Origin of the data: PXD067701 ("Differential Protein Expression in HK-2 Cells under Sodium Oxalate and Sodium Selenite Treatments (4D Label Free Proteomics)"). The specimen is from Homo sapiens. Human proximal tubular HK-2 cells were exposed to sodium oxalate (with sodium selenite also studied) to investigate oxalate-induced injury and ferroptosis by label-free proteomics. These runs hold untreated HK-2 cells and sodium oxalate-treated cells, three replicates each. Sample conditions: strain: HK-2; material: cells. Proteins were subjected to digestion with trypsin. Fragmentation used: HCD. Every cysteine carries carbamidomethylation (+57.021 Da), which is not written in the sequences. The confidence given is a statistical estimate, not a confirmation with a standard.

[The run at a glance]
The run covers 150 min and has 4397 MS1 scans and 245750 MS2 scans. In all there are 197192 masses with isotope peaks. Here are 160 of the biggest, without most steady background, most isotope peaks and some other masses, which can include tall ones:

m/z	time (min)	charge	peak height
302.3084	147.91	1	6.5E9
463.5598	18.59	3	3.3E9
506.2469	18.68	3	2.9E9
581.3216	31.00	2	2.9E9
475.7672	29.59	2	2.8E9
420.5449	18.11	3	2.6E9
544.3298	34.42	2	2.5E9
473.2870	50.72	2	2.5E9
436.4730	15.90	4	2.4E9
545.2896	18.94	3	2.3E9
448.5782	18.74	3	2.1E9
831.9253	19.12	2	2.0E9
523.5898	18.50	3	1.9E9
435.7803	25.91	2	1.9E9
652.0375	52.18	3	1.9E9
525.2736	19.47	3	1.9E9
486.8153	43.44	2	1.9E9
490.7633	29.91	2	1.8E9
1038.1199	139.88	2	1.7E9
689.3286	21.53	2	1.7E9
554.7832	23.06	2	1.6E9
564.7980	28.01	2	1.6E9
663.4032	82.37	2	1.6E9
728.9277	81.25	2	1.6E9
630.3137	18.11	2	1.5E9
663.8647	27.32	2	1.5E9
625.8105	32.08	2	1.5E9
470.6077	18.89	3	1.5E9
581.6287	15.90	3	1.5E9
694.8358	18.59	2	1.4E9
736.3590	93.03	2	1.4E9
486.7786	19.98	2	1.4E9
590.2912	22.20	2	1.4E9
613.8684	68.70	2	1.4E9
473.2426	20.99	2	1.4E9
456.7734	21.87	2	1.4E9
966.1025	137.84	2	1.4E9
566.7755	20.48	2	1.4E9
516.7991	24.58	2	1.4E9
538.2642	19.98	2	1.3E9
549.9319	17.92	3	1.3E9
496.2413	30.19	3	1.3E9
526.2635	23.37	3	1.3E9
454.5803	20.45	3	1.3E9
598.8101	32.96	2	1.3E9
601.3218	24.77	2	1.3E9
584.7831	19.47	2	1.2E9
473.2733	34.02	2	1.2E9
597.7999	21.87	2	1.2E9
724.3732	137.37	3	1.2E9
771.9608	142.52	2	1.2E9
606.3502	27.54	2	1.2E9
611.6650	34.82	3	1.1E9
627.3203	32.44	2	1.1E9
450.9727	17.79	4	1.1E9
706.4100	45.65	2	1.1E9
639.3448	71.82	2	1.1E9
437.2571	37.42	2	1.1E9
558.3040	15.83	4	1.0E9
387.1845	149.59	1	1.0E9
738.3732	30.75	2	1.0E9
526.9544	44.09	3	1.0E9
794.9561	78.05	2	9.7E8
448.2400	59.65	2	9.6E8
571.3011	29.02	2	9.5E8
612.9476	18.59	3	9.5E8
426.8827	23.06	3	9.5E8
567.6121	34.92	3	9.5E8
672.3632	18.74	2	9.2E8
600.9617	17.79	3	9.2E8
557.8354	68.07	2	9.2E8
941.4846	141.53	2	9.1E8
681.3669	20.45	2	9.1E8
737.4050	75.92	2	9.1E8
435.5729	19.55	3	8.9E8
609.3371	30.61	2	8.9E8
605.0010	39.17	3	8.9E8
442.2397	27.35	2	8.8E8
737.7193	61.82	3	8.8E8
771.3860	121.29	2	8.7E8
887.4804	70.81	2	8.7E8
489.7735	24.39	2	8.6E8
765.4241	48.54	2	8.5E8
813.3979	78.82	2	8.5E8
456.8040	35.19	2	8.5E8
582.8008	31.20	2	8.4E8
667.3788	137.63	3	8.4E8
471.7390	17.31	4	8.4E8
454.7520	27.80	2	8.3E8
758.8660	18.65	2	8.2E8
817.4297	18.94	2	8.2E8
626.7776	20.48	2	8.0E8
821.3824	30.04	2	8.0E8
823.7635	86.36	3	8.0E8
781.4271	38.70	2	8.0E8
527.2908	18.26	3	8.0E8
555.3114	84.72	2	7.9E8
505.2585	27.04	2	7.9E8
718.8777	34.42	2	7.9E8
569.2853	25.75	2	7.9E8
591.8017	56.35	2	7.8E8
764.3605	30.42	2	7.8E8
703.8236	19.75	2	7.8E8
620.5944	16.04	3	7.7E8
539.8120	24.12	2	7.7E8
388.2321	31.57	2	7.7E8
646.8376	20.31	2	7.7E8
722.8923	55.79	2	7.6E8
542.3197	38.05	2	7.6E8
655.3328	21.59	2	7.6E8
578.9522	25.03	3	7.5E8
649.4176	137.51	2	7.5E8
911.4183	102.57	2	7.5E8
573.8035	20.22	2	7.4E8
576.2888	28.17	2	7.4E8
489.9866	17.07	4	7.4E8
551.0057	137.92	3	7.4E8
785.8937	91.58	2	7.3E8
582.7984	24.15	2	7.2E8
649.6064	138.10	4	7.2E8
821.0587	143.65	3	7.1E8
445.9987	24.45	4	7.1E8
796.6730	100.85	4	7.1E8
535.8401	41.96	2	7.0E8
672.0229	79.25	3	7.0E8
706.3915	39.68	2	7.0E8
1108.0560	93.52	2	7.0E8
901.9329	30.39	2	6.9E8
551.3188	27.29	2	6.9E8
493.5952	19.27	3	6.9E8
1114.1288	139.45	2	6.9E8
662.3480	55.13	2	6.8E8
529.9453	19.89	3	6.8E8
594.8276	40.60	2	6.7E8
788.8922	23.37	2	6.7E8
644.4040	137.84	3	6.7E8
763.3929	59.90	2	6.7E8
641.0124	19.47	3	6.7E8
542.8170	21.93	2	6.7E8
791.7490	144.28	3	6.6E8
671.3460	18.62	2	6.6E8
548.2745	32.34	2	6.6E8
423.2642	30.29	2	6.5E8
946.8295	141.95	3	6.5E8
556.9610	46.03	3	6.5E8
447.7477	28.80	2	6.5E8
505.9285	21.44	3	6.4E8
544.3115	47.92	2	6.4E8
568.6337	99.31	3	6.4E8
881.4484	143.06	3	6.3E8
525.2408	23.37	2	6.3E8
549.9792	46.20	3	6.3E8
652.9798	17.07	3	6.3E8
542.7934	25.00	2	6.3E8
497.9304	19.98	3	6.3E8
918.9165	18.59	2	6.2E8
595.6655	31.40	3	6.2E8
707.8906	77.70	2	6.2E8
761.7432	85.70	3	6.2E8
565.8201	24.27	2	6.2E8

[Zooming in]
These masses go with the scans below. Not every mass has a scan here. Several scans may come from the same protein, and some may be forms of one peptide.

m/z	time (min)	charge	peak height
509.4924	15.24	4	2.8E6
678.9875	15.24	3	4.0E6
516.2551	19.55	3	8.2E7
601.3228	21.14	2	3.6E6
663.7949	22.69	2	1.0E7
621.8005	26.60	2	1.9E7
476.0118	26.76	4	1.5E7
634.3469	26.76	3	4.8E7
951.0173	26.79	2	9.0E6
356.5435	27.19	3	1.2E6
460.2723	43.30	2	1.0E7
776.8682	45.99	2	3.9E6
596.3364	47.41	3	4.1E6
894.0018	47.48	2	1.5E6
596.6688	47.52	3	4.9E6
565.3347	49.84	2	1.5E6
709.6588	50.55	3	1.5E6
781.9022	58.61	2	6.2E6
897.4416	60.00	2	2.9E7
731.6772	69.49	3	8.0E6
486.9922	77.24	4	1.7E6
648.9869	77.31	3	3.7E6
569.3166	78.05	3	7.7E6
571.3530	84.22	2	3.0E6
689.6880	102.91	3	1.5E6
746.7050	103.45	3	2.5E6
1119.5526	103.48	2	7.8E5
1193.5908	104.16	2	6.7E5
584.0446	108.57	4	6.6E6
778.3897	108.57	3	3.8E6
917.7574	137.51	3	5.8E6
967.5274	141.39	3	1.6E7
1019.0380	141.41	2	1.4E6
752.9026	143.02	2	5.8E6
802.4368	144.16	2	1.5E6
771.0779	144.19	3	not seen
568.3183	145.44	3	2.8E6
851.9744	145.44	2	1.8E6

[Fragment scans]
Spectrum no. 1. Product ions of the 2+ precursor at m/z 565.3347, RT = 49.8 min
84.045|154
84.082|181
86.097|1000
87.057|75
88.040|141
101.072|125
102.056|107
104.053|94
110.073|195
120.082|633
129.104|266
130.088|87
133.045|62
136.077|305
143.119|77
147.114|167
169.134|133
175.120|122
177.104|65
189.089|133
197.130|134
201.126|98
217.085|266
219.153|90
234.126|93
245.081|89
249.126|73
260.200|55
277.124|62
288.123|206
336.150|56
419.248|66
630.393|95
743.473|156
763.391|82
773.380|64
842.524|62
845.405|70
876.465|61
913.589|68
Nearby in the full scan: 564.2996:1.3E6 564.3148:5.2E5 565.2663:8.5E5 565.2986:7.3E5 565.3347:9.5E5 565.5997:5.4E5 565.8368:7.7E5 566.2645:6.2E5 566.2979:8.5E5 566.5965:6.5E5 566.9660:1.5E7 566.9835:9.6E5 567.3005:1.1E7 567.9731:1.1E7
Fragment annotation:
- 147.114: y1+ +K
- 260.200: y2+ +L
- 630.393: y6+
- 743.473: y7+ +I
- 913.589: y9+ +AV
- 217.085: b2+ +SE
- 288.123: b3+ +A
- 129.104: y1-H2O+
- 130.088: y1-NH3+
- 189.089: a2+
- 84.045: imm(E-H2O)
- 84.082: imm(K-NH3)
- 86.097: imm(L/I)
- 102.056: imm(E)
Best candidate: SEAVIAEGILK
Probability: 99%
Competing matches: none in contention
Source protein: Amphoterin-induced protein 2 (AMIGO2, Q86SJ2)

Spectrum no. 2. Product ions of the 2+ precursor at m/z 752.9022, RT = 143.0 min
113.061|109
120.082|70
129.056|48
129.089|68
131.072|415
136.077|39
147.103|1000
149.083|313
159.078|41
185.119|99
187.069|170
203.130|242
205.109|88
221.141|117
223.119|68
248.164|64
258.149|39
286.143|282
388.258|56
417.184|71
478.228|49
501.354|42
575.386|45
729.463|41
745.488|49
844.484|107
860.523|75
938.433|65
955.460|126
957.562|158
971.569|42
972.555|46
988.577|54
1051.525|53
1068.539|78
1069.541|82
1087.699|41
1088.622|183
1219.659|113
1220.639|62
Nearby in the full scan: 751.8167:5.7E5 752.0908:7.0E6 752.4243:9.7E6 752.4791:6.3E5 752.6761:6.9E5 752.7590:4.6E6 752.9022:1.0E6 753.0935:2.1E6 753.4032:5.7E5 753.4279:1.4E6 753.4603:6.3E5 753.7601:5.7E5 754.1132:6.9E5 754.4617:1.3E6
Fragment annotation:
- 388.258: y3+ +QLK
- 729.463: y6+ +DLL
- 844.484: y7+ +D
- 957.562: y8+ +L
- 1088.622: y9+ +M
- 1219.659: y10+ +M
- 187.069: b2+ +DA
- 286.143: b3+ +V
- 417.184: b4+ +M
- 159.078: a2+
- 258.149: a3+
Best candidate: DAVMMLDDLLQLK
Probability: 99%
Competing matches: none in contention
Source protein: T-complex protein 1 subunit eta (CCT7, Q99832)

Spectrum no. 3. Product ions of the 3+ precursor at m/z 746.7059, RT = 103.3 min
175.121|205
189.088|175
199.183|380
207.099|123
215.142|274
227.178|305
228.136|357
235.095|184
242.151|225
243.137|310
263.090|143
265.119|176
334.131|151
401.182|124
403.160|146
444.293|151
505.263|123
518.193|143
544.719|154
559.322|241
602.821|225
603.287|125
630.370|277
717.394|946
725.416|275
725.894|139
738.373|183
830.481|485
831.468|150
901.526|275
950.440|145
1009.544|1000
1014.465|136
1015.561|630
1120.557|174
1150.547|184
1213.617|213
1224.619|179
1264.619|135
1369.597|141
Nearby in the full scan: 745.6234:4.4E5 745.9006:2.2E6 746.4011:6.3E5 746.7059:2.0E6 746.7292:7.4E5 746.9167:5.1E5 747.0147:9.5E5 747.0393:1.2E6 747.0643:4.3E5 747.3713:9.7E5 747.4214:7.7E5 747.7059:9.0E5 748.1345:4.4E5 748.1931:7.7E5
Fragment annotation:
- 175.121: y1+ +R
- 444.293: y4+ +VLG
- 559.322: y5+ +D
- 630.370: y6+ +A
- 717.394: y7+ +S
- 830.481: y8+ +L
- 901.526: y9+ +A
- 1015.561: y10+ +N
- 263.090: b2+ +MM
- 334.131: b3+ +A
- 235.095: a2+
Best candidate: MMACGGSIQTSVNALSADVLGR
Probability: 90%
Competing matches: none in contention
Source protein: T-complex protein 1 subunit eta (CCT7, Q99832)

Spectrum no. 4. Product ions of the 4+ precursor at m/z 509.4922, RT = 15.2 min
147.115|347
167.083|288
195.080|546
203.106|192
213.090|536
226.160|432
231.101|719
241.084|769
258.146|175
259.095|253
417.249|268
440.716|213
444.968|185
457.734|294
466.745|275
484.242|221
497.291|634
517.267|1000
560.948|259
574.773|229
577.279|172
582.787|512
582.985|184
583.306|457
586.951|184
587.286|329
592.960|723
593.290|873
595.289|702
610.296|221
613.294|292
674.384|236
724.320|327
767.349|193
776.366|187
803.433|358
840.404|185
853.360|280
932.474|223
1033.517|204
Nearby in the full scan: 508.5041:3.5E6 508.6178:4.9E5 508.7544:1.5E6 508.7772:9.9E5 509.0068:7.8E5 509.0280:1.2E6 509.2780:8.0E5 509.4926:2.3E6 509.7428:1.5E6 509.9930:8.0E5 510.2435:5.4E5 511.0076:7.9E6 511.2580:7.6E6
Fragment annotation:
- 147.115: y1+ +K
- 417.249: y4+ +AAQ
- 674.384: y6+ +EK
- 803.433: y7+ +E
- 932.474: y8+ +E
- 466.745: y8++
- 1033.517: y9+ +T
- 517.267: y9++
- 582.787: y10++ +M
- 776.366: y13++ +EEE
- 840.404: y14++ +K
- 592.960: y15+++ +P
- 444.968: y15++++
- 259.095: b2+ +EE
- 484.242: b4+ +PK
- 613.294: b5+ +E
- 258.146: y2-NH3+
- 457.734: y8-H2O++
- 767.349: y13-H2O++
- 241.084: b2-H2O+
- 595.289: b5-H2O+
- 724.320: b6-H2O+
- 853.360: b7-H2O+
- 231.101: a2+
- 593.290: y15+++ 13C
Best candidate: EEPKEEEMTEEEKAAQK
Probability: 99%
Competing matches: none in contention
Source protein: Transcription elongation regulator 1 (TCERG1, O14776)

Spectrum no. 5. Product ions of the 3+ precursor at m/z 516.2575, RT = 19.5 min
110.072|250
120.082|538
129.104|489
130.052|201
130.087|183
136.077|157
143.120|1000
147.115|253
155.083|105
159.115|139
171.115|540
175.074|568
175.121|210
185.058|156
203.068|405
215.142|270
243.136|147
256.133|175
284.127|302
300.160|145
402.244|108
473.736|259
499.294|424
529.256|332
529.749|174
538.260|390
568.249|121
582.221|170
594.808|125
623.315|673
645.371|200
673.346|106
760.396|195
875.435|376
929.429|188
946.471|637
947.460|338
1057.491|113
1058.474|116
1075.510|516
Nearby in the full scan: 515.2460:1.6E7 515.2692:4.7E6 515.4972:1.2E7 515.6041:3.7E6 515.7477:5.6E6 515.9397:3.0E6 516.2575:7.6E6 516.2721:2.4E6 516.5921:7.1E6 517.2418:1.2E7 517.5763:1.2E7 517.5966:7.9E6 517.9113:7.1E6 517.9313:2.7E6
Fragment annotation:
- 147.115: y1+ +K
- 645.371: y5+
- 760.396: y6+ +D
- 875.435: y7+ +D
- 946.471: y8+ +A
- 473.736: y8++
- 1075.510: y9+ +E
- 538.260: y9++
- 594.808: y10++ +I
- 623.315: y11++ +G
- 203.068: b2+ +DS
- 129.104: y1-H2O+
- 130.087: y1-NH3+
- 929.429: y8-NH3+
- 1057.491: y9-H2O+
- 1058.474: y9-NH3+
- 529.256: y9-H2O++
- 529.749: y9-NH3++
- 185.058: b2-H2O+
- 284.127: b3-H2O+
- 175.074: a2+
- 143.120: internal GI-CO
- 171.115: internal GI
- 215.142: internal IE-CO
- 243.136: internal IE
- 300.160: internal GIE
Best candidate: DSVGIEADDDRLNK
Probability: 99%
Competing matches: none in contention
Source protein: Large ribosomal subunit protein P2 (RPLP2, P05387)

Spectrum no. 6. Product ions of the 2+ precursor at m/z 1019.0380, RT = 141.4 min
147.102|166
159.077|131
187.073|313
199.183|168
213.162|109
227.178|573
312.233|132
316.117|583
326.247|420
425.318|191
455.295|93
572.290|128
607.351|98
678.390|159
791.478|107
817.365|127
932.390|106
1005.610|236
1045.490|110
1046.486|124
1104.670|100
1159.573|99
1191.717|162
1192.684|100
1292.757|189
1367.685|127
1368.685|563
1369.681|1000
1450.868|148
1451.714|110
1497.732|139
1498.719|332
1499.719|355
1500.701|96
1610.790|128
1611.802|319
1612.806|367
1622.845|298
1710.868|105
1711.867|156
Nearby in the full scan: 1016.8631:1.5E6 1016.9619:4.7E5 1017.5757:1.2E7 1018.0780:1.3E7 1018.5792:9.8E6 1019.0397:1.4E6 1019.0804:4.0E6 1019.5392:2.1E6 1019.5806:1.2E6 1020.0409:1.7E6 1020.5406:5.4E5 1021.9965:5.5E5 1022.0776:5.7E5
Fragment annotation:
- 607.351: y5+
- 678.390: y6+ +A
- 791.478: y7+ +L
- 1005.610: y9+ +TL
- 1104.670: y10+ +V
- 1191.717: y11+ +S
- 1292.757: y12+ +T
- 187.073: b2+ +DA
- 316.117: b3+ +E
- 1612.806: b17-H2O+
- 159.077: a2+
Best candidate: DAEVGDGTTSVTLLAAEFLK
Probability: 99%
Competing matches: none in contention
Source protein: T-complex protein 1 subunit eta (CCT7, Q99832)

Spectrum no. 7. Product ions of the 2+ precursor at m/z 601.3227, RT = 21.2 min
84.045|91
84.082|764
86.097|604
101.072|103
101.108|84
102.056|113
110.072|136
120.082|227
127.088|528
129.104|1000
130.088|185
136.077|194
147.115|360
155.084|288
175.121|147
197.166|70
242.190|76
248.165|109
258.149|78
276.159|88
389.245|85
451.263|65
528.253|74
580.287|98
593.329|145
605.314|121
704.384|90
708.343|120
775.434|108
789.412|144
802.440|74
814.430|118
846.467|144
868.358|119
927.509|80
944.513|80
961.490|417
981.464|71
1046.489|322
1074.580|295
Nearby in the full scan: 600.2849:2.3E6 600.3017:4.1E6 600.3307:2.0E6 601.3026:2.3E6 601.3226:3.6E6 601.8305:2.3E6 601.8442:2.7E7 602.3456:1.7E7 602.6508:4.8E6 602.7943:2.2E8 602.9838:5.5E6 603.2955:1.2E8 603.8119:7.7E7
Fragment annotation: nothing assigned
Best candidate: unassigned

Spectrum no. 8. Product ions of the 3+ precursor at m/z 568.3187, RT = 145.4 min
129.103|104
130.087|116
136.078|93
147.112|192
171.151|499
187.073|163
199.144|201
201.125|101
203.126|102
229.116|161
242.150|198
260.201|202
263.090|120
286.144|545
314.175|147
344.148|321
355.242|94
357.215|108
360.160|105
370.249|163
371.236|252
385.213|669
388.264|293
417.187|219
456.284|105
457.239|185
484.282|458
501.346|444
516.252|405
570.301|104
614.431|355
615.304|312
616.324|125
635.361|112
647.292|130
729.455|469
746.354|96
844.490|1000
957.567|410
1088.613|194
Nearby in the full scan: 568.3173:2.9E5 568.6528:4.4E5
Against scan 2, this peptide measures about 198.14 Da heavier. Recurring here: that scan's y3+, y6+, y7+, y8+ and y9+. Shifted by that mass: scan 2's b2+ to 385.213 (b4+ here), b3+ to 484.282 (b5+ here).
Fragment annotation:
- 147.112: y1+ +K
- 260.201: y2+ +L
- 388.264: y3+ +Q
- 501.346: y4+ +L
- 614.431: y5+ +L
- 729.455: y6+ +D
- 844.490: y7+ +D
- 957.567: y8+ +L
- 1088.613: y9+ +M
- 199.144: b2+ +VV
- 314.175: b3+ +D
- 385.213: b4+ +A
- 484.282: b5+ +V
- 746.354: b7+ +MM
- 129.103: y1-H2O+
- 130.087: y1-NH3+
- 370.249: y3-H2O+
- 371.236: y3-NH3+
- 171.151: a2+
- 357.215: a4+
- 456.284: a5+
- 187.073: internal DA
- 242.150: internal LQ
- 263.090: internal MM
- 286.144: internal VDA
- 344.148: internal LDD
- 360.160: internal MLD
- 417.187: internal DAVM
Best candidate: VVDAVMMLDDLLQLK
Probability: 99%
Competing matches: none in contention
Source protein: T-complex protein 1 subunit eta (CCT7, Q99832)

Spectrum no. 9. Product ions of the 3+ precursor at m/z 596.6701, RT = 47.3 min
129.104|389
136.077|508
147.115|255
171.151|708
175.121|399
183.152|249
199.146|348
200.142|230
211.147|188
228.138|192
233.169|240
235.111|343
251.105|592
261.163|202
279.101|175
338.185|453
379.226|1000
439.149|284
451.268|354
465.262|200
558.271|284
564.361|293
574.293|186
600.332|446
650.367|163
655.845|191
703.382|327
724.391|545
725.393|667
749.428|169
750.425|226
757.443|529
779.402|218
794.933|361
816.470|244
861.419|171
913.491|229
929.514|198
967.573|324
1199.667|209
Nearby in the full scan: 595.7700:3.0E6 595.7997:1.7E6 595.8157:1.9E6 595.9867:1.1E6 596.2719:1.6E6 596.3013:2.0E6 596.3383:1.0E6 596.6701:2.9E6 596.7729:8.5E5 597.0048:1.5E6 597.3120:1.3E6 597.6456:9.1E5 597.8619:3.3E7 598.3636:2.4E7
Fragment annotation:
- 147.115: y1+ +K
- 574.293: y6+
- 861.419: y9+ +DTA
- 1199.667: y12+ +PLK
- 600.332: y12++
- 794.933: y15++ +FLE
- 199.146: b2+ +VV
- 129.104: y1-H2O+
- 655.845: y13-H2O++
- 171.151: a2+
Best candidate: VVFLEPLKDTAAGQNGK with an M+1 precursor
Probability: 85%
Competing matches: none in contention
Source protein: Amphoterin-induced protein 2 (AMIGO2, Q86SJ2)

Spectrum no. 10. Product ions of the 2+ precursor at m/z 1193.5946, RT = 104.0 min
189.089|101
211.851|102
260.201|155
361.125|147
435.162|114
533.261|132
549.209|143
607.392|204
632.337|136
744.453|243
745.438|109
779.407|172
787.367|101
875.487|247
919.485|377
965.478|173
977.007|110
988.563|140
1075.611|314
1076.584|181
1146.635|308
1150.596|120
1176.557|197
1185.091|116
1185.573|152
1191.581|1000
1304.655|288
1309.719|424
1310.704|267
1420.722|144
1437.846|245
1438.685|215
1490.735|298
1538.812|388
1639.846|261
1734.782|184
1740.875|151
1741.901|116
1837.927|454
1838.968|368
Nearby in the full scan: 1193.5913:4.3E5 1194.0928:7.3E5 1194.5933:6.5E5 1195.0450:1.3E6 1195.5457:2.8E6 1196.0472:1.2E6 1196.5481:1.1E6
Fragment annotation:
- 260.201: y2+ +LK
- 607.392: y5+ +SFI
- 744.453: y6+ +H
- 875.487: y7+ +M
- 988.563: y8+ +L
- 1075.611: y9+ +S
- 1146.635: y10+ +A
- 1309.719: y11+ +Y
- 1538.812: y13+ +TQ
- 1639.846: y14+ +T
- 1740.875: y15+ +T
- 1837.927: y16+ +P
- 919.485: y16++
- 189.089: b2+ +ST
- 435.162: b4+ +MD
- 549.209: b5+ +N
- 1420.722: y12-NH3+
- 1185.091: prec-NH3++
Best candidate: STMDNPTTTQYASLMHSFILK
Probability: 99%
Competing matches: none in contention
Source protein: Dynein light chain roadblock-type 1 (DYNLRB1, Q9NP97)

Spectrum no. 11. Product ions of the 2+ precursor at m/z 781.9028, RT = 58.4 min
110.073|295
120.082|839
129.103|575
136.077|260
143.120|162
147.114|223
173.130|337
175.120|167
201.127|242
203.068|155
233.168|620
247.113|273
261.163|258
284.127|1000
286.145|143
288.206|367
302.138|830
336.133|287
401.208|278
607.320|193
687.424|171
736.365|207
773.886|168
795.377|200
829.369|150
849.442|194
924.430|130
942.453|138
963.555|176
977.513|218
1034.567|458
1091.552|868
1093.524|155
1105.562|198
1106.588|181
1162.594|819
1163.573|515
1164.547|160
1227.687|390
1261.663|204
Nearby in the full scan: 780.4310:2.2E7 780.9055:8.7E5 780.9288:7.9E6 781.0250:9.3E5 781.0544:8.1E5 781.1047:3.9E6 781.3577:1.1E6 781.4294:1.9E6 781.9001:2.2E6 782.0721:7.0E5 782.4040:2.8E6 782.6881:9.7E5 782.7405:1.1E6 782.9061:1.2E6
Fragment annotation:
- 147.114: y1+ +K
- 607.320: y5+
- 736.365: y6+ +E
- 849.442: y7+ +I
- 977.513: y9+ +GA
- 1091.552: y11+ +GG
- 1162.594: y12+ +A
- 1261.663: y13+ +V
- 203.068: b2+ +DS
- 302.138: b3+ +V
- 401.208: b4+ +V
- 129.103: y1-H2O+
- 284.127: b3-H2O+
Best candidate: DSVVAGGGAIEMELSK
Probability: 99%
Competing matches: none in contention
Source protein: T-complex protein 1 subunit eta (CCT7, Q99832)

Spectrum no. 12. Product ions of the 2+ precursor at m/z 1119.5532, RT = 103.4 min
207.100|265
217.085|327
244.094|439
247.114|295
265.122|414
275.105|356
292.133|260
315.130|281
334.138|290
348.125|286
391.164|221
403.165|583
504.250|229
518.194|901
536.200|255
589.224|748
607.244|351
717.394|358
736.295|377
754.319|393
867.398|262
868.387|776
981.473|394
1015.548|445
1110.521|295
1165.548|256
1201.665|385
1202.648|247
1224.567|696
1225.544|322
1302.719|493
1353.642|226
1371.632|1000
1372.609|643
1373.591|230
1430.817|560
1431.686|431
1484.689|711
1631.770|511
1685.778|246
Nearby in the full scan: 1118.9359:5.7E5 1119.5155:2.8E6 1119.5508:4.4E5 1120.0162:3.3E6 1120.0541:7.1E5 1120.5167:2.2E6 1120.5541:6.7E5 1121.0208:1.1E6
Fragment annotation:
- 717.394: y7+
- 1015.548: y10+ +NAL
- 1201.665: y12+ +SV
- 1302.719: y13+ +T
- 1110.521: prec-H2O++
Best candidate: MMACGGSIQTSVNALSADVLGR
Probability: 60%
Competing matches: none in contention
Source protein: T-complex protein 1 subunit eta (CCT7, Q99832), if the peptide is right

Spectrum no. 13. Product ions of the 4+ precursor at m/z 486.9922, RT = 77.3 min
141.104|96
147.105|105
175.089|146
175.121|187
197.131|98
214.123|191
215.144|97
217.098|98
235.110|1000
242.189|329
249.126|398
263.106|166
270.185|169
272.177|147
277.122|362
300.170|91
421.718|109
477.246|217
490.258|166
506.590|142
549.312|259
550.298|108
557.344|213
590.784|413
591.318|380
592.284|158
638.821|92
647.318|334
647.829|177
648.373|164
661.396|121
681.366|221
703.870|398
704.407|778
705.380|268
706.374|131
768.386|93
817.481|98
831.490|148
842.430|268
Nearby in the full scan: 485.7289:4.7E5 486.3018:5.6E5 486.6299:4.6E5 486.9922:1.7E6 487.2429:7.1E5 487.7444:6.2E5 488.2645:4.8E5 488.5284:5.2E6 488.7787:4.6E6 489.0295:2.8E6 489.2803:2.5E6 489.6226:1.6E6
Fragment annotation:
- 175.121: y1+ +R
- 477.246: y4+ +SQS
- 592.284: y5+ +D
- 842.430: y7+ +HL
- 421.718: y7++
- 590.784: y10++ +SNH
- 647.318: y11++ +L
- 703.870: y12++ +L
- 768.386: y13++ +E
- 263.106: b2+ +DF
- 638.821: y11-NH3++
- 235.110: a2+
Best candidate: DFFELLSNHHLDSQSR
Probability: 99%
Competing matches: none in contention
Source protein: Transcription elongation regulator 1 (TCERG1, O14776)

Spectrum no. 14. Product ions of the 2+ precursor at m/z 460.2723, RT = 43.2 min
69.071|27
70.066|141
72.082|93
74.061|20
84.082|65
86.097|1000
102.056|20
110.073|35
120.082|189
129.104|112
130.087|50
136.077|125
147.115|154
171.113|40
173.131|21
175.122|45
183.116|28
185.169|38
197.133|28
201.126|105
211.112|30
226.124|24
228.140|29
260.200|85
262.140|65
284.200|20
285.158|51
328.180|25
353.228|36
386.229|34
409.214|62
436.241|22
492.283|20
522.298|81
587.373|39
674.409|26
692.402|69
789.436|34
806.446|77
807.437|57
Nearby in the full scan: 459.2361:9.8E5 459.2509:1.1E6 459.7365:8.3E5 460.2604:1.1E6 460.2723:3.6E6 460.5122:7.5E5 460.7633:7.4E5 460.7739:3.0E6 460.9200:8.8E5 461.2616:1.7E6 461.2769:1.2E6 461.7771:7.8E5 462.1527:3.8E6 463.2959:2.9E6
Fragment annotation:
- 147.115: y1+ +K
- 262.140: y2+ +D
- 409.214: y3+ +F
- 522.298: y4+ +I
- 806.446: y7+ +GIN
- 171.113: b2+ +LG
- 284.200: b3+ +I
- 129.104: y1-H2O+
- 130.087: y1-NH3+
- 789.436: y7-NH3+
- 285.158: internal GIN
- 84.082: imm(K-NH3)
- 86.097: imm(L/I)
- 120.082: imm(F)
Best candidate: LGINIFDK
Probability: 99%
Competing matches: none in contention
Source protein: Zinc finger protein 318 (ZNF318, Q5VUA4)

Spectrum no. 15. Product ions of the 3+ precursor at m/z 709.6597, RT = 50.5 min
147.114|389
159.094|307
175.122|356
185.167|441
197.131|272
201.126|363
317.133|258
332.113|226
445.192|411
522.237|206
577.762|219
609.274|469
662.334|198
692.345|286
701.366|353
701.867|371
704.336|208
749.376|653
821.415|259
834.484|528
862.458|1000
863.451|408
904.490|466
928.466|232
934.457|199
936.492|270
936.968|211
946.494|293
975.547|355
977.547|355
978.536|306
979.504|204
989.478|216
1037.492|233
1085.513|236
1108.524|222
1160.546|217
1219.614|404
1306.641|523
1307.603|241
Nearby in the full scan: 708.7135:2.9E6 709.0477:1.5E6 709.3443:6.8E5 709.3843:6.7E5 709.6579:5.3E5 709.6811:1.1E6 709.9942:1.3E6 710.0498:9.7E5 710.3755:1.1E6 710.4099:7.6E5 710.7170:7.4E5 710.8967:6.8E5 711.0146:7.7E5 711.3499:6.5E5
Fragment annotation:
- 147.114: y1+ +K
- 522.237: y4+ +CTN
- 609.274: y5+ +S
- 821.415: y7+ +IV
- 1037.492: y9+ +TD
- 1108.524: y10+ +A
- 317.133: b3+ +GVC
Best candidate: GVCPTACICATDIVSCTNK
Probability: 90%
Competing matches: none in contention
Source protein: Amphoterin-induced protein 2 (AMIGO2, Q86SJ2)

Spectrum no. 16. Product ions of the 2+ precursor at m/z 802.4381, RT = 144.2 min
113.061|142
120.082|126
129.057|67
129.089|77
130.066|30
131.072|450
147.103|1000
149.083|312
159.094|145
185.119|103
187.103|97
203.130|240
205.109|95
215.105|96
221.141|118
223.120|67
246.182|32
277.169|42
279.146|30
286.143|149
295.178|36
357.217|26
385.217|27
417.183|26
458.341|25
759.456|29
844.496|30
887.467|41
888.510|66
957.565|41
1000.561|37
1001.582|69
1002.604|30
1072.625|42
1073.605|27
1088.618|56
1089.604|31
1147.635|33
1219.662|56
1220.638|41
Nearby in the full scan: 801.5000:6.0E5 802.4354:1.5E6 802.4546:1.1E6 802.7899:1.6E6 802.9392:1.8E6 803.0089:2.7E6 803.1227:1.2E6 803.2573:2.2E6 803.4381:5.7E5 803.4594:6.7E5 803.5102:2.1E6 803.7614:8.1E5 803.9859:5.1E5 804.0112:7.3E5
Against scan 2, the neutral mass is about 99.07 Da heavier. The peaks in common include that scan's y7+, y8+, y9+ and y10+. Shifted by that mass: that scan's b2+ to 286.143 (b3+ here), b3+ to 385.217 (b4+ here).
Fragment annotation:
- 844.496: y7+
- 957.565: y8+ +L
- 1088.618: y9+ +M
- 1219.662: y10+ +M
- 215.105: b2+ +VD
- 286.143: b3+ +A
- 385.217: b4+ +V
- 357.217: a4+
Best candidate: VDAVMMLDDLLQLK
Probability: 90%
Competing matches: none in contention
Source protein: T-complex protein 1 subunit eta (CCT7, Q99832)

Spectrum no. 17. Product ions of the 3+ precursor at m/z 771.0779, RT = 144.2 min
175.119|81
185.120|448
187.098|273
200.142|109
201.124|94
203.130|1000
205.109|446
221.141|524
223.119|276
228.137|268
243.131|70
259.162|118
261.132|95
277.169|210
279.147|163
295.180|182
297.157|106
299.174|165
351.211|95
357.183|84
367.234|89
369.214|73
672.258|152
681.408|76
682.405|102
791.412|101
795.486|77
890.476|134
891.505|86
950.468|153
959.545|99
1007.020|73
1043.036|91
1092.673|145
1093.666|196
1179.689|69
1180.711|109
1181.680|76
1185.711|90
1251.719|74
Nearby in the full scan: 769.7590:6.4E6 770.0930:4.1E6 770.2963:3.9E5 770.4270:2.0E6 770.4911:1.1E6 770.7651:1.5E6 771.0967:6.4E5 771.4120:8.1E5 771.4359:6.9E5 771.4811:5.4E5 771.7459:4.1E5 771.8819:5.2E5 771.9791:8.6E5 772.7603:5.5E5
Fragment annotation:
- 791.412: y7+
- 890.476: y8+ +V
- 950.468: y18++
- 1007.020: y19++ +L
- 228.137: b2+ +IN
- 299.174: b3+ +A
- 200.142: a2+
Best candidate: INALTAASEAACLIVSVDETIK and a sodium ion in place of a proton (+21.982 Da), position not fixed by the fragments
Probability: 40%
Competing matches: none in contention
Source protein: T-complex protein 1 subunit eta (CCT7, Q99832), if the peptide is right

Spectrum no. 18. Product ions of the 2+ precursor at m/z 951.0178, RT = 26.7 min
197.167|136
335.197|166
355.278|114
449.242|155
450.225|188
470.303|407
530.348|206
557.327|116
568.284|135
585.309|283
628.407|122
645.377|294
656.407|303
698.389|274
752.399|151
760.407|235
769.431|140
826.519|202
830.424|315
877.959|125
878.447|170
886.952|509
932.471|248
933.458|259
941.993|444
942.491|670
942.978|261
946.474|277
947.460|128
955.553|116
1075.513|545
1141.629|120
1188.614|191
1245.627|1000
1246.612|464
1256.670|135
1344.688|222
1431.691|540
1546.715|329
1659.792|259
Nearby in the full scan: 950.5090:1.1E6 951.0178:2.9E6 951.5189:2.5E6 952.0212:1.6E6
Against scan 5, this peptide measures about 354.27 Da heavier. Shared peaks include scan 5's y5+, y6+, y8+ and y9+. Moved by the same mass: that scan's b2+ to 557.327 (b5+ here).
Fragment annotation:
- 530.348: y4+
- 645.377: y5+ +D
- 760.407: y6+ +D
- 946.474: y8+ +AD
- 1075.513: y9+ +E
- 1188.614: y10+ +I
- 1245.627: y11+ +G
- 1344.688: y12+ +V
- 1431.691: y13+ +S
- 1546.715: y14+ +D
- 830.424: y15++ +L
- 886.952: y16++ +I
- 355.278: b3+ +KIL
- 470.303: b4+ +D
- 557.327: b5+ +S
- 656.407: b6+ +V
- 826.519: b8+ +GI
- 955.553: b9+ +E
- 1141.629: b11+ +AD
- 1256.670: b12+ +D
- 877.959: b16++
- 878.447: y16-NH3++
- 628.407: a6+
- 941.993: prec-H2O++
- 942.491: prec-NH3++
Best candidate: KILDSVGIEADDDRLNK
Probability: 99%
Competing matches: none in contention
Source protein: Large ribosomal subunit protein P2 (RPLP2, P05387)

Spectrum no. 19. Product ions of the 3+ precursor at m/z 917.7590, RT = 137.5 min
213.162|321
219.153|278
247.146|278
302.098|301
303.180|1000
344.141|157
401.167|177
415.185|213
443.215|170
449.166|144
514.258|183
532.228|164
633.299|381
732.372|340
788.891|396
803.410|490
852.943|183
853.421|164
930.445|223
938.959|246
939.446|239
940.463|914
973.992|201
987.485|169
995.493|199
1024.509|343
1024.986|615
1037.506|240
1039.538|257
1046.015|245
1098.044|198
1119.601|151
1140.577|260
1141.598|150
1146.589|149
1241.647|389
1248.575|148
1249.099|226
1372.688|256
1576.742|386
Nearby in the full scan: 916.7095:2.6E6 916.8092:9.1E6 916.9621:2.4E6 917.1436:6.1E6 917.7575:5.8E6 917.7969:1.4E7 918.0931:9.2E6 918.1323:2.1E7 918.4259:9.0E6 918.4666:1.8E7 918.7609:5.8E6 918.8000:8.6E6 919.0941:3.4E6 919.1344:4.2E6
Fragment annotation:
- 247.146: b2+ +VF
- 219.153: a2+
Best candidate: VFLDNNPWVCDCHMADMVTWLK
Probability: 60%
Competing matches: none in contention
Source protein: Trophoblast glycoprotein (TPBG, Q13641), if the peptide is right

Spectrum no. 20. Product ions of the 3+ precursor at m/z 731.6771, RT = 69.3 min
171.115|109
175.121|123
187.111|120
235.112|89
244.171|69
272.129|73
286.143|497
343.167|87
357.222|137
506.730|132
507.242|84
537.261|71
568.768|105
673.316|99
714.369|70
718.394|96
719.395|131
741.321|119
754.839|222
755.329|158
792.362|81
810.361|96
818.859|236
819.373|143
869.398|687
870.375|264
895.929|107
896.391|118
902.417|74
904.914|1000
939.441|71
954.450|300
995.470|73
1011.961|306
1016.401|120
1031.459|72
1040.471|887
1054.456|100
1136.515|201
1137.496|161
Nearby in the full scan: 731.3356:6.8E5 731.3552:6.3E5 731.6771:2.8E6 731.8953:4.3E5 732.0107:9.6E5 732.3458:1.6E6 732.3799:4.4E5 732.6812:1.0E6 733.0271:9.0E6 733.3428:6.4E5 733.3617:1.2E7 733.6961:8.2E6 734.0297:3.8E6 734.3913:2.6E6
Fragment annotation:
- 175.121: y1+ +R
- 741.321: y6+
- 506.730: y8++ +RD
- 754.839: y12++
- 818.859: y13++ +Q
- 869.398: y14++ +T
- 904.914: y15++ +A
- 954.450: y16++ +V
- 1011.961: y17++ +D
- 1040.471: y18++ +G
- 171.115: b2+ +IG
- 286.143: b3+ +D
- 792.362: b14++
- 810.361: y13-NH3++
- 896.391: y15-NH3++
- 1031.459: y18-H2O++
- 272.129: internal GDV
- 343.167: internal GDVA
Best candidate: IGDVATQYFADRDMFCAGR
Probability: 99%
Competing matches: none in contention
Source protein: T-complex protein 1 subunit eta (CCT7, Q99832)

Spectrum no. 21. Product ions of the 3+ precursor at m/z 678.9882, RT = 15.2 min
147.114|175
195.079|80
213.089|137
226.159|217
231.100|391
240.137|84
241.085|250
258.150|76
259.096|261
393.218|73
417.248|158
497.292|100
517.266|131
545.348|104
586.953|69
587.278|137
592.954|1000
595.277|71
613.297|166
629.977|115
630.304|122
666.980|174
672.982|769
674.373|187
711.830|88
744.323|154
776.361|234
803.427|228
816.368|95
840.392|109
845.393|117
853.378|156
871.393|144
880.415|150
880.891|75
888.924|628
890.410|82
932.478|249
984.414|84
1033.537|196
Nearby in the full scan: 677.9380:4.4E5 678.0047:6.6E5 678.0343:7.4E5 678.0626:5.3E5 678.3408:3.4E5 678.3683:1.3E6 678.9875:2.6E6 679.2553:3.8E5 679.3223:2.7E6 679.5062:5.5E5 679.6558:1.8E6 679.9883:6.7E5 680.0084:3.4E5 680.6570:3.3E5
Same neutral mass as scan 4, in a different charge state and at about the same time. Recurring here: scan 4's y4+, y7+, y8+, y9+, y9++, y13++, y14++ and y15+++.
Fragment annotation:
- 147.114: y1+ +K
- 417.248: y4+ +AAQ
- 545.348: y5+ +K
- 803.427: y7+ +EE
- 932.478: y8+ +E
- 1033.537: y9+ +T
- 517.266: y9++
- 711.830: y12++ +EEM
- 776.361: y13++ +E
- 840.392: y14++ +K
- 888.924: y15++ +P
- 592.954: y15+++
- 259.096: b2+ +EE
- 613.297: b5+ +PKE
- 871.393: b7+ +EE
- 880.891: b15++
- 258.150: y2-NH3+
- 393.218: y7-H2O++
- 880.415: y15-NH3++
- 241.085: b2-H2O+
- 595.277: b5-H2O+
- 853.378: b7-H2O+
- 984.414: b8-H2O+
- 231.100: a2+
- 672.982: prec-H2O+++
- 226.159: internal PK
Best candidate: EEPKEEEMTEEEKAAQK
Probability: 99%
Competing matches: none in contention
Source protein: Transcription elongation regulator 1 (TCERG1, O14776)

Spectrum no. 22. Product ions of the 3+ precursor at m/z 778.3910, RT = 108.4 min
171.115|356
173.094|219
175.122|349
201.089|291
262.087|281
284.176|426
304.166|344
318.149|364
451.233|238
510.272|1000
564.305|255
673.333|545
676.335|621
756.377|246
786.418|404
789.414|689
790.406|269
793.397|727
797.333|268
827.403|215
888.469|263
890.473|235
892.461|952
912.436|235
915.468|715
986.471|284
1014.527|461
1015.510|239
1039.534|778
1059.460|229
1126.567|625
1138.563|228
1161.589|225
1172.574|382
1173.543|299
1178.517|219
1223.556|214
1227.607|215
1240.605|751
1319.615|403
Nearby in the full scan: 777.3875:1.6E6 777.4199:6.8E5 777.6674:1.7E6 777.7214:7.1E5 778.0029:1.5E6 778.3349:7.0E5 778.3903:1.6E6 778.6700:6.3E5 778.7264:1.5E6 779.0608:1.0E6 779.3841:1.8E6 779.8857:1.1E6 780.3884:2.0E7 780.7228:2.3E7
Fragment annotation:
- 175.122: y1+ +R
- 304.166: y2+ +E
- 786.418: y7+
- 1014.527: y9+ +DL
- 564.305: y10++ +L
- 1319.615: b11+
- 1015.510: b18++
Best candidate: FGSFLCHKDNLDLKAEGPER
Probability: 90%
Competing matches: none in contention
Source protein: Zinc finger protein 318 (ZNF318, Q5VUA4)

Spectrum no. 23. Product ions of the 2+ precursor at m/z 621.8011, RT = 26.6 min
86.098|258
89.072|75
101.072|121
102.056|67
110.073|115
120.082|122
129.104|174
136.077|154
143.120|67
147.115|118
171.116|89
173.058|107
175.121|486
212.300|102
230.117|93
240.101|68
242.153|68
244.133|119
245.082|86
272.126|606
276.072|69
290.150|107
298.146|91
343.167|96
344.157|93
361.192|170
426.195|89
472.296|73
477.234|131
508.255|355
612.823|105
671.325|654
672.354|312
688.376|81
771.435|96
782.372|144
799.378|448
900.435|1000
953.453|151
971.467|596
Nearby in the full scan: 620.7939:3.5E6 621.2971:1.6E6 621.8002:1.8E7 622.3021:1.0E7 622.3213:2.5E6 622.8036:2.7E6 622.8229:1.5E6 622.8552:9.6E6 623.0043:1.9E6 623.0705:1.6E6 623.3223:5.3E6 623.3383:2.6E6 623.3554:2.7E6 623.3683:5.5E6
Fragment annotation:
- 175.121: y1+ +R
- 290.150: y2+ +D
- 361.192: y3+ +A
- 508.255: y4+ +F
- 671.325: y5+ +Y
- 799.378: y6+ +Q
- 900.435: y7+ +T
- 971.467: y8+ +A
- 173.058: b2+ +GD
- 272.126: b3+ +V
- 343.167: b4+ +A
- 953.453: b9+
- 344.157: y3-NH3+
- 477.234: y8-H2O++
- 244.133: a3+
- 143.120: internal VA-CO
- 171.116: internal VA
- 230.117: internal TQ
- 101.072: imm(Q)
- 120.082: imm(F)
- 136.077: imm(Y)
Best candidate: GDVATQYFADR
Probability: 99%
Competing matches: none in contention
Source protein: T-complex protein 1 subunit eta (CCT7, Q99832)

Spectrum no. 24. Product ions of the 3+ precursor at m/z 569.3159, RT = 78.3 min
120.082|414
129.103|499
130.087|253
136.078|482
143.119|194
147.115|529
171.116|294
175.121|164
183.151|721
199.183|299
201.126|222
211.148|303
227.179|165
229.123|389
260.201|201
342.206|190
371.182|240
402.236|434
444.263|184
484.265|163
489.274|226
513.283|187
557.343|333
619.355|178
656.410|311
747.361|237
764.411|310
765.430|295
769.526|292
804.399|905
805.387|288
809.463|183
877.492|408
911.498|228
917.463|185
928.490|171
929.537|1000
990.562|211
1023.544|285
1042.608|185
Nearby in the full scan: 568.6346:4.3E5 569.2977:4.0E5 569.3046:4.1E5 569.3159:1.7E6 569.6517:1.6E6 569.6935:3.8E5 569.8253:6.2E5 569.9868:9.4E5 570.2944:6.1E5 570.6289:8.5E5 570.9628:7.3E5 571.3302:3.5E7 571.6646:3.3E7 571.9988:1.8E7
Fragment annotation:
- 147.115: y1+ +K
- 402.236: y4+ +PSA
- 489.274: y5+ +S
- 804.399: y9+
- 171.116: b2+ +VA
- 129.103: y1-H2O+
- 130.087: y1-NH3+
- 201.126: y2-NH3+
- 143.119: a2+
- 136.078: imm(Y)
Best candidate: VASYLLAALGGNSSPSAK
Probability: 90%
Competing matches: none in contention
Source protein: Large ribosomal subunit protein P2 (RPLP2, P05387)

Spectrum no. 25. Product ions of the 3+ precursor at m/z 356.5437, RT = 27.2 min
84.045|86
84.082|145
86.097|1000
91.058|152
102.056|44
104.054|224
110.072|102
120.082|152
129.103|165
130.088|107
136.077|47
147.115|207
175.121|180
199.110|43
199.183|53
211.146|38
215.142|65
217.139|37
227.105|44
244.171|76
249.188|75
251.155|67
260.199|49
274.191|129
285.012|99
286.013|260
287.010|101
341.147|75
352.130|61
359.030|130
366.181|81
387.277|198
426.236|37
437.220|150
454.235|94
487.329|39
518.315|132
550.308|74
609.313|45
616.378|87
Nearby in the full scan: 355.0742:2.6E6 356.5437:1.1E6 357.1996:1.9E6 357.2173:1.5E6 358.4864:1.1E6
Fragment annotation:
- 175.121: y1+ +R
- 274.191: y2+ +V
- 387.277: y3+ +I
- 518.315: y4+ +M
- 251.155: b2+ +LH
- 366.181: b3+ +D
- 437.220: b4+ +A
- 550.308: b5+ +I
- 86.097: imm(L/I)
- 104.054: imm(M)
- 110.072: imm(H)
Best candidate: LHDAIMIVR
Probability: 99%
Competing matches: none in contention
Source protein: T-complex protein 1 subunit eta (CCT7, Q99832)

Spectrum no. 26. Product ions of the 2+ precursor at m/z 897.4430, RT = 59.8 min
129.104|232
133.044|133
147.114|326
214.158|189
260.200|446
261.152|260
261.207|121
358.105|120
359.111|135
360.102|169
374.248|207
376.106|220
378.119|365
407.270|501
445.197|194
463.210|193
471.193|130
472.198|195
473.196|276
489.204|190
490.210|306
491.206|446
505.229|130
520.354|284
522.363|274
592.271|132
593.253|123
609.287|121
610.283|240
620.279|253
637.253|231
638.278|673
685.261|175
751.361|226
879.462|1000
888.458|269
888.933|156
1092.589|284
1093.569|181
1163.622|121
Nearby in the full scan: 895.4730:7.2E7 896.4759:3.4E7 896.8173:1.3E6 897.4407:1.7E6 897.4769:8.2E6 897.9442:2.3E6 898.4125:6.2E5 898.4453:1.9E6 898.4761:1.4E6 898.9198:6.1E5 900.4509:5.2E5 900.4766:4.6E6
Fragment annotation:
- 147.114: y1+ +K
- 261.152: y2+ +N
- 1092.589: y10+
- 1163.622: y11+ +A
- 129.104: y1-H2O+
- 685.261: b6-NH3+
- 214.158: a2+
- 133.044: imm(C(cam))
Best candidate: QLCDNAGFDATNILNK
Probability: 90%
Competing matches: none in contention
Source protein: T-complex protein 1 subunit eta (CCT7, Q99832)

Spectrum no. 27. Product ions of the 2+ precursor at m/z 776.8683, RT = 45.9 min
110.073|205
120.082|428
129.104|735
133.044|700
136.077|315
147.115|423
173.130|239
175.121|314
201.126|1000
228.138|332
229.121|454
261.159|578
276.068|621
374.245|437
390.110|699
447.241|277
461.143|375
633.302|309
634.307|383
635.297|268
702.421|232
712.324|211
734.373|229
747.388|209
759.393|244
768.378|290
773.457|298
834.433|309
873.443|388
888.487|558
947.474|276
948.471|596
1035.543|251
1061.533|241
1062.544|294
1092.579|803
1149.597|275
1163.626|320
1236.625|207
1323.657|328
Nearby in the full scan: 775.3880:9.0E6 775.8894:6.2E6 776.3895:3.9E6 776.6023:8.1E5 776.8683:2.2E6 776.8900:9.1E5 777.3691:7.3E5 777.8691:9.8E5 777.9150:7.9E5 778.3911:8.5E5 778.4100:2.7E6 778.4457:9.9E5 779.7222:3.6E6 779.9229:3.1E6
Compared with scan 26, this peptide measures about 241.15 Da lighter. Shared peaks include that scan's y1+, y2+, y10+ and y11+.
Fragment annotation:
- 147.115: y1+ +K
- 261.159: y2+ +N
- 374.245: y3+ +L
- 702.421: y6+ +TNI
- 773.457: y7+ +A
- 888.487: y8+ +D
- 1035.543: y9+ +F
- 1092.579: y10+ +G
- 1163.626: y11+ +A
- 276.068: b2+ +CD
- 390.110: b3+ +N
- 461.143: b4+ +A
- 129.104: y1-H2O+
- 133.044: a1+
- 228.138: internal NI
- 120.082: imm(F)
Best candidate: CDNAGFDATNILNK
Probability: 99%
Competing matches: none in contention
Source protein: T-complex protein 1 subunit eta (CCT7, Q99832)

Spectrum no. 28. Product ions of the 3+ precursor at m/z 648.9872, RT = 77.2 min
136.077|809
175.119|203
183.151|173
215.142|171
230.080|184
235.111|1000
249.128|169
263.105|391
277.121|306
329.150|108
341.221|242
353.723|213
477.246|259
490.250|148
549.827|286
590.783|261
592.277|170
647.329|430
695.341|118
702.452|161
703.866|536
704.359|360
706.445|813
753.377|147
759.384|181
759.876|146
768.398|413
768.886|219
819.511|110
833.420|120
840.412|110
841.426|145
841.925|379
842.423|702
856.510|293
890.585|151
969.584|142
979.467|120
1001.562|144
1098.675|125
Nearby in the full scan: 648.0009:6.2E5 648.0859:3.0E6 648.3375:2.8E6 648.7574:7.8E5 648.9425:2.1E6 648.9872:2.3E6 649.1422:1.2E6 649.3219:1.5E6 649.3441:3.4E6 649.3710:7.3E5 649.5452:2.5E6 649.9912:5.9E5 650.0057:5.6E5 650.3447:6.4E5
Same neutral mass as scan 13, in a different charge state and at about the same time. Recurring here: scan 13's y1+, y4+, y5+, y7+, y10++, y11++, y12++ and y13++.
Fragment annotation:
- 175.119: y1+ +R
- 477.246: y4+ +SQS
- 592.277: y5+ +D
- 842.423: y7+ +HL
- 979.467: y8+ +H
- 490.250: y8++
- 590.783: y10++ +SN
- 647.329: y11++ +L
- 703.866: y12++ +L
- 768.398: y13++ +E
- 841.925: y14++ +F
- 263.105: b2+ +DF
- 759.384: y13-H2O++
- 759.876: y13-NH3++
- 833.420: y14-NH3++
- 235.111: a2+
- 249.128: internal FE-CO
- 277.121: internal FE
Best candidate: DFFELLSNHHLDSQSR
Probability: 99%
Competing matches: none in contention
Source protein: Transcription elongation regulator 1 (TCERG1, O14776)

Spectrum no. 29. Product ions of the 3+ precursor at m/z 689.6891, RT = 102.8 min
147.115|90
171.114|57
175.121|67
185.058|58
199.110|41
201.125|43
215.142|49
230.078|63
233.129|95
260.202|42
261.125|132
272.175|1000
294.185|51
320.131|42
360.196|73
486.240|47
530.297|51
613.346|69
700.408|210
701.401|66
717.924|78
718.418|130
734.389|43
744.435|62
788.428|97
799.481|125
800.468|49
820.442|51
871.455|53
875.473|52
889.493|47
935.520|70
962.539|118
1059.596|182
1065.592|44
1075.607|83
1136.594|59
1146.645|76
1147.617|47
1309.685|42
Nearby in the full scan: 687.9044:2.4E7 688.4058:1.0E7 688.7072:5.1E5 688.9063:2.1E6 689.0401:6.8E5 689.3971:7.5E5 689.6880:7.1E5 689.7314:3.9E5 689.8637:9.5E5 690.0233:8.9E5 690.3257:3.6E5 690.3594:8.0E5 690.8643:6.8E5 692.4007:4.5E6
Compared with scan 10, this peptide measures about 319.13 Da lighter. Shared peaks include that scan's y2+, y7+, y9+ and y10+. Shifted by that mass: that scan's b5+ to 230.078 (b2+ here).
Fragment annotation:
- 147.115: y1+ +K
- 260.202: y2+ +L
- 744.435: y6+
- 875.473: y7+ +M
- 1075.607: y9+ +SL
- 1146.645: y10+ +A
- 1309.685: y11+ +Y
- 820.442: y14++ +TTQ
- 230.078: b2+ +DN
Best candidate: DNPTTTQYASLMHSFILK
Probability: 90%
Competing matches: none in contention
Source protein: Dynein light chain roadblock-type 1 (DYNLRB1, Q9NP97)

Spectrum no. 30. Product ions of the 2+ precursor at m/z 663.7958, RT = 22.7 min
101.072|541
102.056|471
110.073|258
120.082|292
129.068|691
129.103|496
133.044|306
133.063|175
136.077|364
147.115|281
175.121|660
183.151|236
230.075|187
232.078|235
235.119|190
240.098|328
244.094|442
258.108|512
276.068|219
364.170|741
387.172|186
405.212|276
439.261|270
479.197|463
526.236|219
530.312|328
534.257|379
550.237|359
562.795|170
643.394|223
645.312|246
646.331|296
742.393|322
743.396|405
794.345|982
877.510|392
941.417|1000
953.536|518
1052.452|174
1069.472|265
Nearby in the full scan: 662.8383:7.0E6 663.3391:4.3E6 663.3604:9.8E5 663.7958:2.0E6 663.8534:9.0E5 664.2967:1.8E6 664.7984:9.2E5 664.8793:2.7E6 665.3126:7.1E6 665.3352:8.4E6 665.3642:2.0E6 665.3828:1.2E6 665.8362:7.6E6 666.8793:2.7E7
Fragment annotation:
- 175.121: y1+ +R
- 405.212: y3+ +TE
- 534.257: y4+ +E
- 794.345: y6+ +ME
- 941.417: y7+ +F
- 1069.472: y8+ +Q
- 129.068: b2+ +GA
- 258.108: b3+ +E
- 1052.452: y8-NH3+
- 526.236: y8-H2O++
- 240.098: b3-H2O+
- 101.072: a2+
- 102.056: imm(E)
- 120.082: imm(F)
Best candidate: GAEQFMEETER
Probability: 99%
Competing matches: none in contention
Source protein: T-complex protein 1 subunit eta (CCT7, Q99832)

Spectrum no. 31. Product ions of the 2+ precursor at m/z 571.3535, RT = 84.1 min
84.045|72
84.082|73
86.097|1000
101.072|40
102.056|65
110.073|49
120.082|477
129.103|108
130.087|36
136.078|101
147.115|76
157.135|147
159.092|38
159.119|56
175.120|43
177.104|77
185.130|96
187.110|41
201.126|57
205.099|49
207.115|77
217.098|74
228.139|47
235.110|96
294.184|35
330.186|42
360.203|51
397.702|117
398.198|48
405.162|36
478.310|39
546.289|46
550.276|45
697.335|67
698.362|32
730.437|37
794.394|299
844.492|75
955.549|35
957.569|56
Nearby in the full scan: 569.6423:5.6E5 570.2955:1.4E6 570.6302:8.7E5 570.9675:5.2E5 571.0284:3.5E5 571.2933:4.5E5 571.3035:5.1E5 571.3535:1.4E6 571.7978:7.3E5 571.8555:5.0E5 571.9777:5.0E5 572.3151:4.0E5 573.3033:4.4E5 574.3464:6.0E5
Fragment annotation:
- 147.115: y1+ +K
- 730.437: y6+
- 844.492: y7+ +N
- 957.569: y8+ +L
- 185.130: b2+ +AL
- 129.103: y1-H2O+
- 130.087: y1-NH3+
- 157.135: a2+
- 84.045: imm(E-H2O)
- 84.082: imm(K-NH3)
- 86.097: imm(L/I)
- 102.056: imm(E)
Best candidate: ALLNVELELK
Probability: 70%
Competing matches: none in contention
Source protein: T-complex protein 1 subunit eta (CCT7, Q99832), if the peptide is right

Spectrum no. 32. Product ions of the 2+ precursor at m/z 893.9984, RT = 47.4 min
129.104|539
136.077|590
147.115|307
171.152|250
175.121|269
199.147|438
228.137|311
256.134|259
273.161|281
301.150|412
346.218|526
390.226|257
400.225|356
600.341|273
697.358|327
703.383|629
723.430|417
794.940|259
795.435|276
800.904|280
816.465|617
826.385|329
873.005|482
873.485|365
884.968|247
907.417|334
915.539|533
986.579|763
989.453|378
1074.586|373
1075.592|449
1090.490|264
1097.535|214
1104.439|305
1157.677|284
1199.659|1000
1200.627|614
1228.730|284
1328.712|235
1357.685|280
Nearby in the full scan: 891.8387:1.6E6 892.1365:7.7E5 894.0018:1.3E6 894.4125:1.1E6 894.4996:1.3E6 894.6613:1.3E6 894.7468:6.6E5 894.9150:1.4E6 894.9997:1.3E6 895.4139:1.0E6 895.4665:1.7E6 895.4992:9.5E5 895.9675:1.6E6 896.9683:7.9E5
Fragment annotation:
- 147.115: y1+ +K
- 1199.659: y12+
- 199.147: b2+ +VV
- 346.218: b3+ +F
- 129.104: y1-H2O+
- 301.150: y3-NH3+
- 171.152: a2+
- 884.968: prec-H2O++
Best candidate: VVFLEPLKDTAAGQNGK
Probability: 90%
Competing matches: none in contention
Source protein: Amphoterin-induced protein 2 (AMIGO2, Q86SJ2)

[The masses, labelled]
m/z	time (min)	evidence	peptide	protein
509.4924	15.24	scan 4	EEPKEEEMTEEEKAAQK	TCERG1
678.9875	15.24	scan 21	EEPKEEEMTEEEKAAQK	TCERG1
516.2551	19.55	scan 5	DSVGIEADDDRLNK	RPLP2
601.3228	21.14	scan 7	unknown	-
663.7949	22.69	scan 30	GAEQFMEETER	CCT7
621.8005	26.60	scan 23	GDVATQYFADR	CCT7
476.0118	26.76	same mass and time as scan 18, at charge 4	KILDSVGIEADDDRLNK	RPLP2
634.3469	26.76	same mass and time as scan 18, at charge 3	KILDSVGIEADDDRLNK	RPLP2
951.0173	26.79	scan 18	KILDSVGIEADDDRLNK	RPLP2
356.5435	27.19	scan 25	LHDAIMIVR	CCT7
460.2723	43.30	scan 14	LGINIFDK	ZNF318
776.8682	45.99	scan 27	CDNAGFDATNILNK	CCT7
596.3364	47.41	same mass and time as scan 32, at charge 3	VVFLEPLKDTAAGQNGK	AMIGO2
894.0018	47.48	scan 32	VVFLEPLKDTAAGQNGK	AMIGO2
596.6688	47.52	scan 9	VVFLEPLKDTAAGQNGK with an M+1 precursor	AMIGO2
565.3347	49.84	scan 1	SEAVIAEGILK	AMIGO2
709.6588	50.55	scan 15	GVCPTACICATDIVSCTNK	AMIGO2
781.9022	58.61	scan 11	DSVVAGGGAIEMELSK	CCT7
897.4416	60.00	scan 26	QLCDNAGFDATNILNK	CCT7
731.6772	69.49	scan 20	IGDVATQYFADRDMFCAGR	CCT7
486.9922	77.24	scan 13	DFFELLSNHHLDSQSR	TCERG1
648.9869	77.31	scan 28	DFFELLSNHHLDSQSR	TCERG1
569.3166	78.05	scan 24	VASYLLAALGGNSSPSAK	RPLP2
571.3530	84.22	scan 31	ALLNVELELK (uncertain)	CCT7, if the peptide is right
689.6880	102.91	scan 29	DNPTTTQYASLMHSFILK	DYNLRB1
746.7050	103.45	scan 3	MMACGGSIQTSVNALSADVLGR	CCT7
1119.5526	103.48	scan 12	MMACGGSIQTSVNALSADVLGR (uncertain)	CCT7, if the peptide is right
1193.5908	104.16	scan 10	STMDNPTTTQYASLMHSFILK	DYNLRB1
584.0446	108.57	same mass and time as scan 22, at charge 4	FGSFLCHKDNLDLKAEGPER	ZNF318
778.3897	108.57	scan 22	FGSFLCHKDNLDLKAEGPER	ZNF318
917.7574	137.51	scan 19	VFLDNNPWVCDCHMADMVTWLK (uncertain)	TPBG, if the peptide is right
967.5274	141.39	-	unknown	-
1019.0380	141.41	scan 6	DAEVGDGTTSVTLLAAEFLK	CCT7
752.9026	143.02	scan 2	DAVMMLDDLLQLK	CCT7
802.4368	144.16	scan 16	VDAVMMLDDLLQLK	CCT7
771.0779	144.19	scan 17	INALTAASEAACLIVSVDETIK and a sodium ion in place of a proton (+21.982 Da), position not fixed by the fragments (only a guess)	CCT7, if the peptide is right
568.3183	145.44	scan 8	VVDAVMMLDDLLQLK	CCT7
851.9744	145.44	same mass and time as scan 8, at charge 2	VVDAVMMLDDLLQLK	CCT7

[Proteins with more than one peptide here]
- Scans 1, 9, 15 and 32: 3 peptides of Amphoterin-induced protein 2 (AMIGO2, Q86SJ2). These scans cover residues 39-57, 466-482 and 488-498 of its 522 residues.
- Scans 2, 3, 6, 8, 11, 16, 20, 23, 25, 26, 27 and 30: 12 peptides of T-complex protein 1 subunit eta (CCT7, Q99832). These scans cover residues 87-106, 179-193, 295-313, 323-344, 377-387, 389-397, 403-418 and 448-463 of its 543 residues. Scans 12, 17 and 31 may belong here too.
- Scans 4, 13, 21 and 28: 2 peptides of Transcription elongation regulator 1 (TCERG1, O14776). These scans cover residues 504-520 and 798-813 of its 1098 residues.
- Scans 5, 18 and 24: 3 peptides of Large ribosomal subunit protein P2 (RPLP2, P05387). These scans cover residues 4-21 and 25-41 of its 115 residues.
- Scans 10 and 29: 2 peptides of Dynein light chain roadblock-type 1 (DYNLRB1, Q9NP97). These scans cover residues 32-52 of its 96 residues.
- Scans 14 and 22: 2 peptides of Zinc finger protein 318 (ZNF318, Q5VUA4). These scans cover residues 470-489 and 980-987 of its 2279 residues.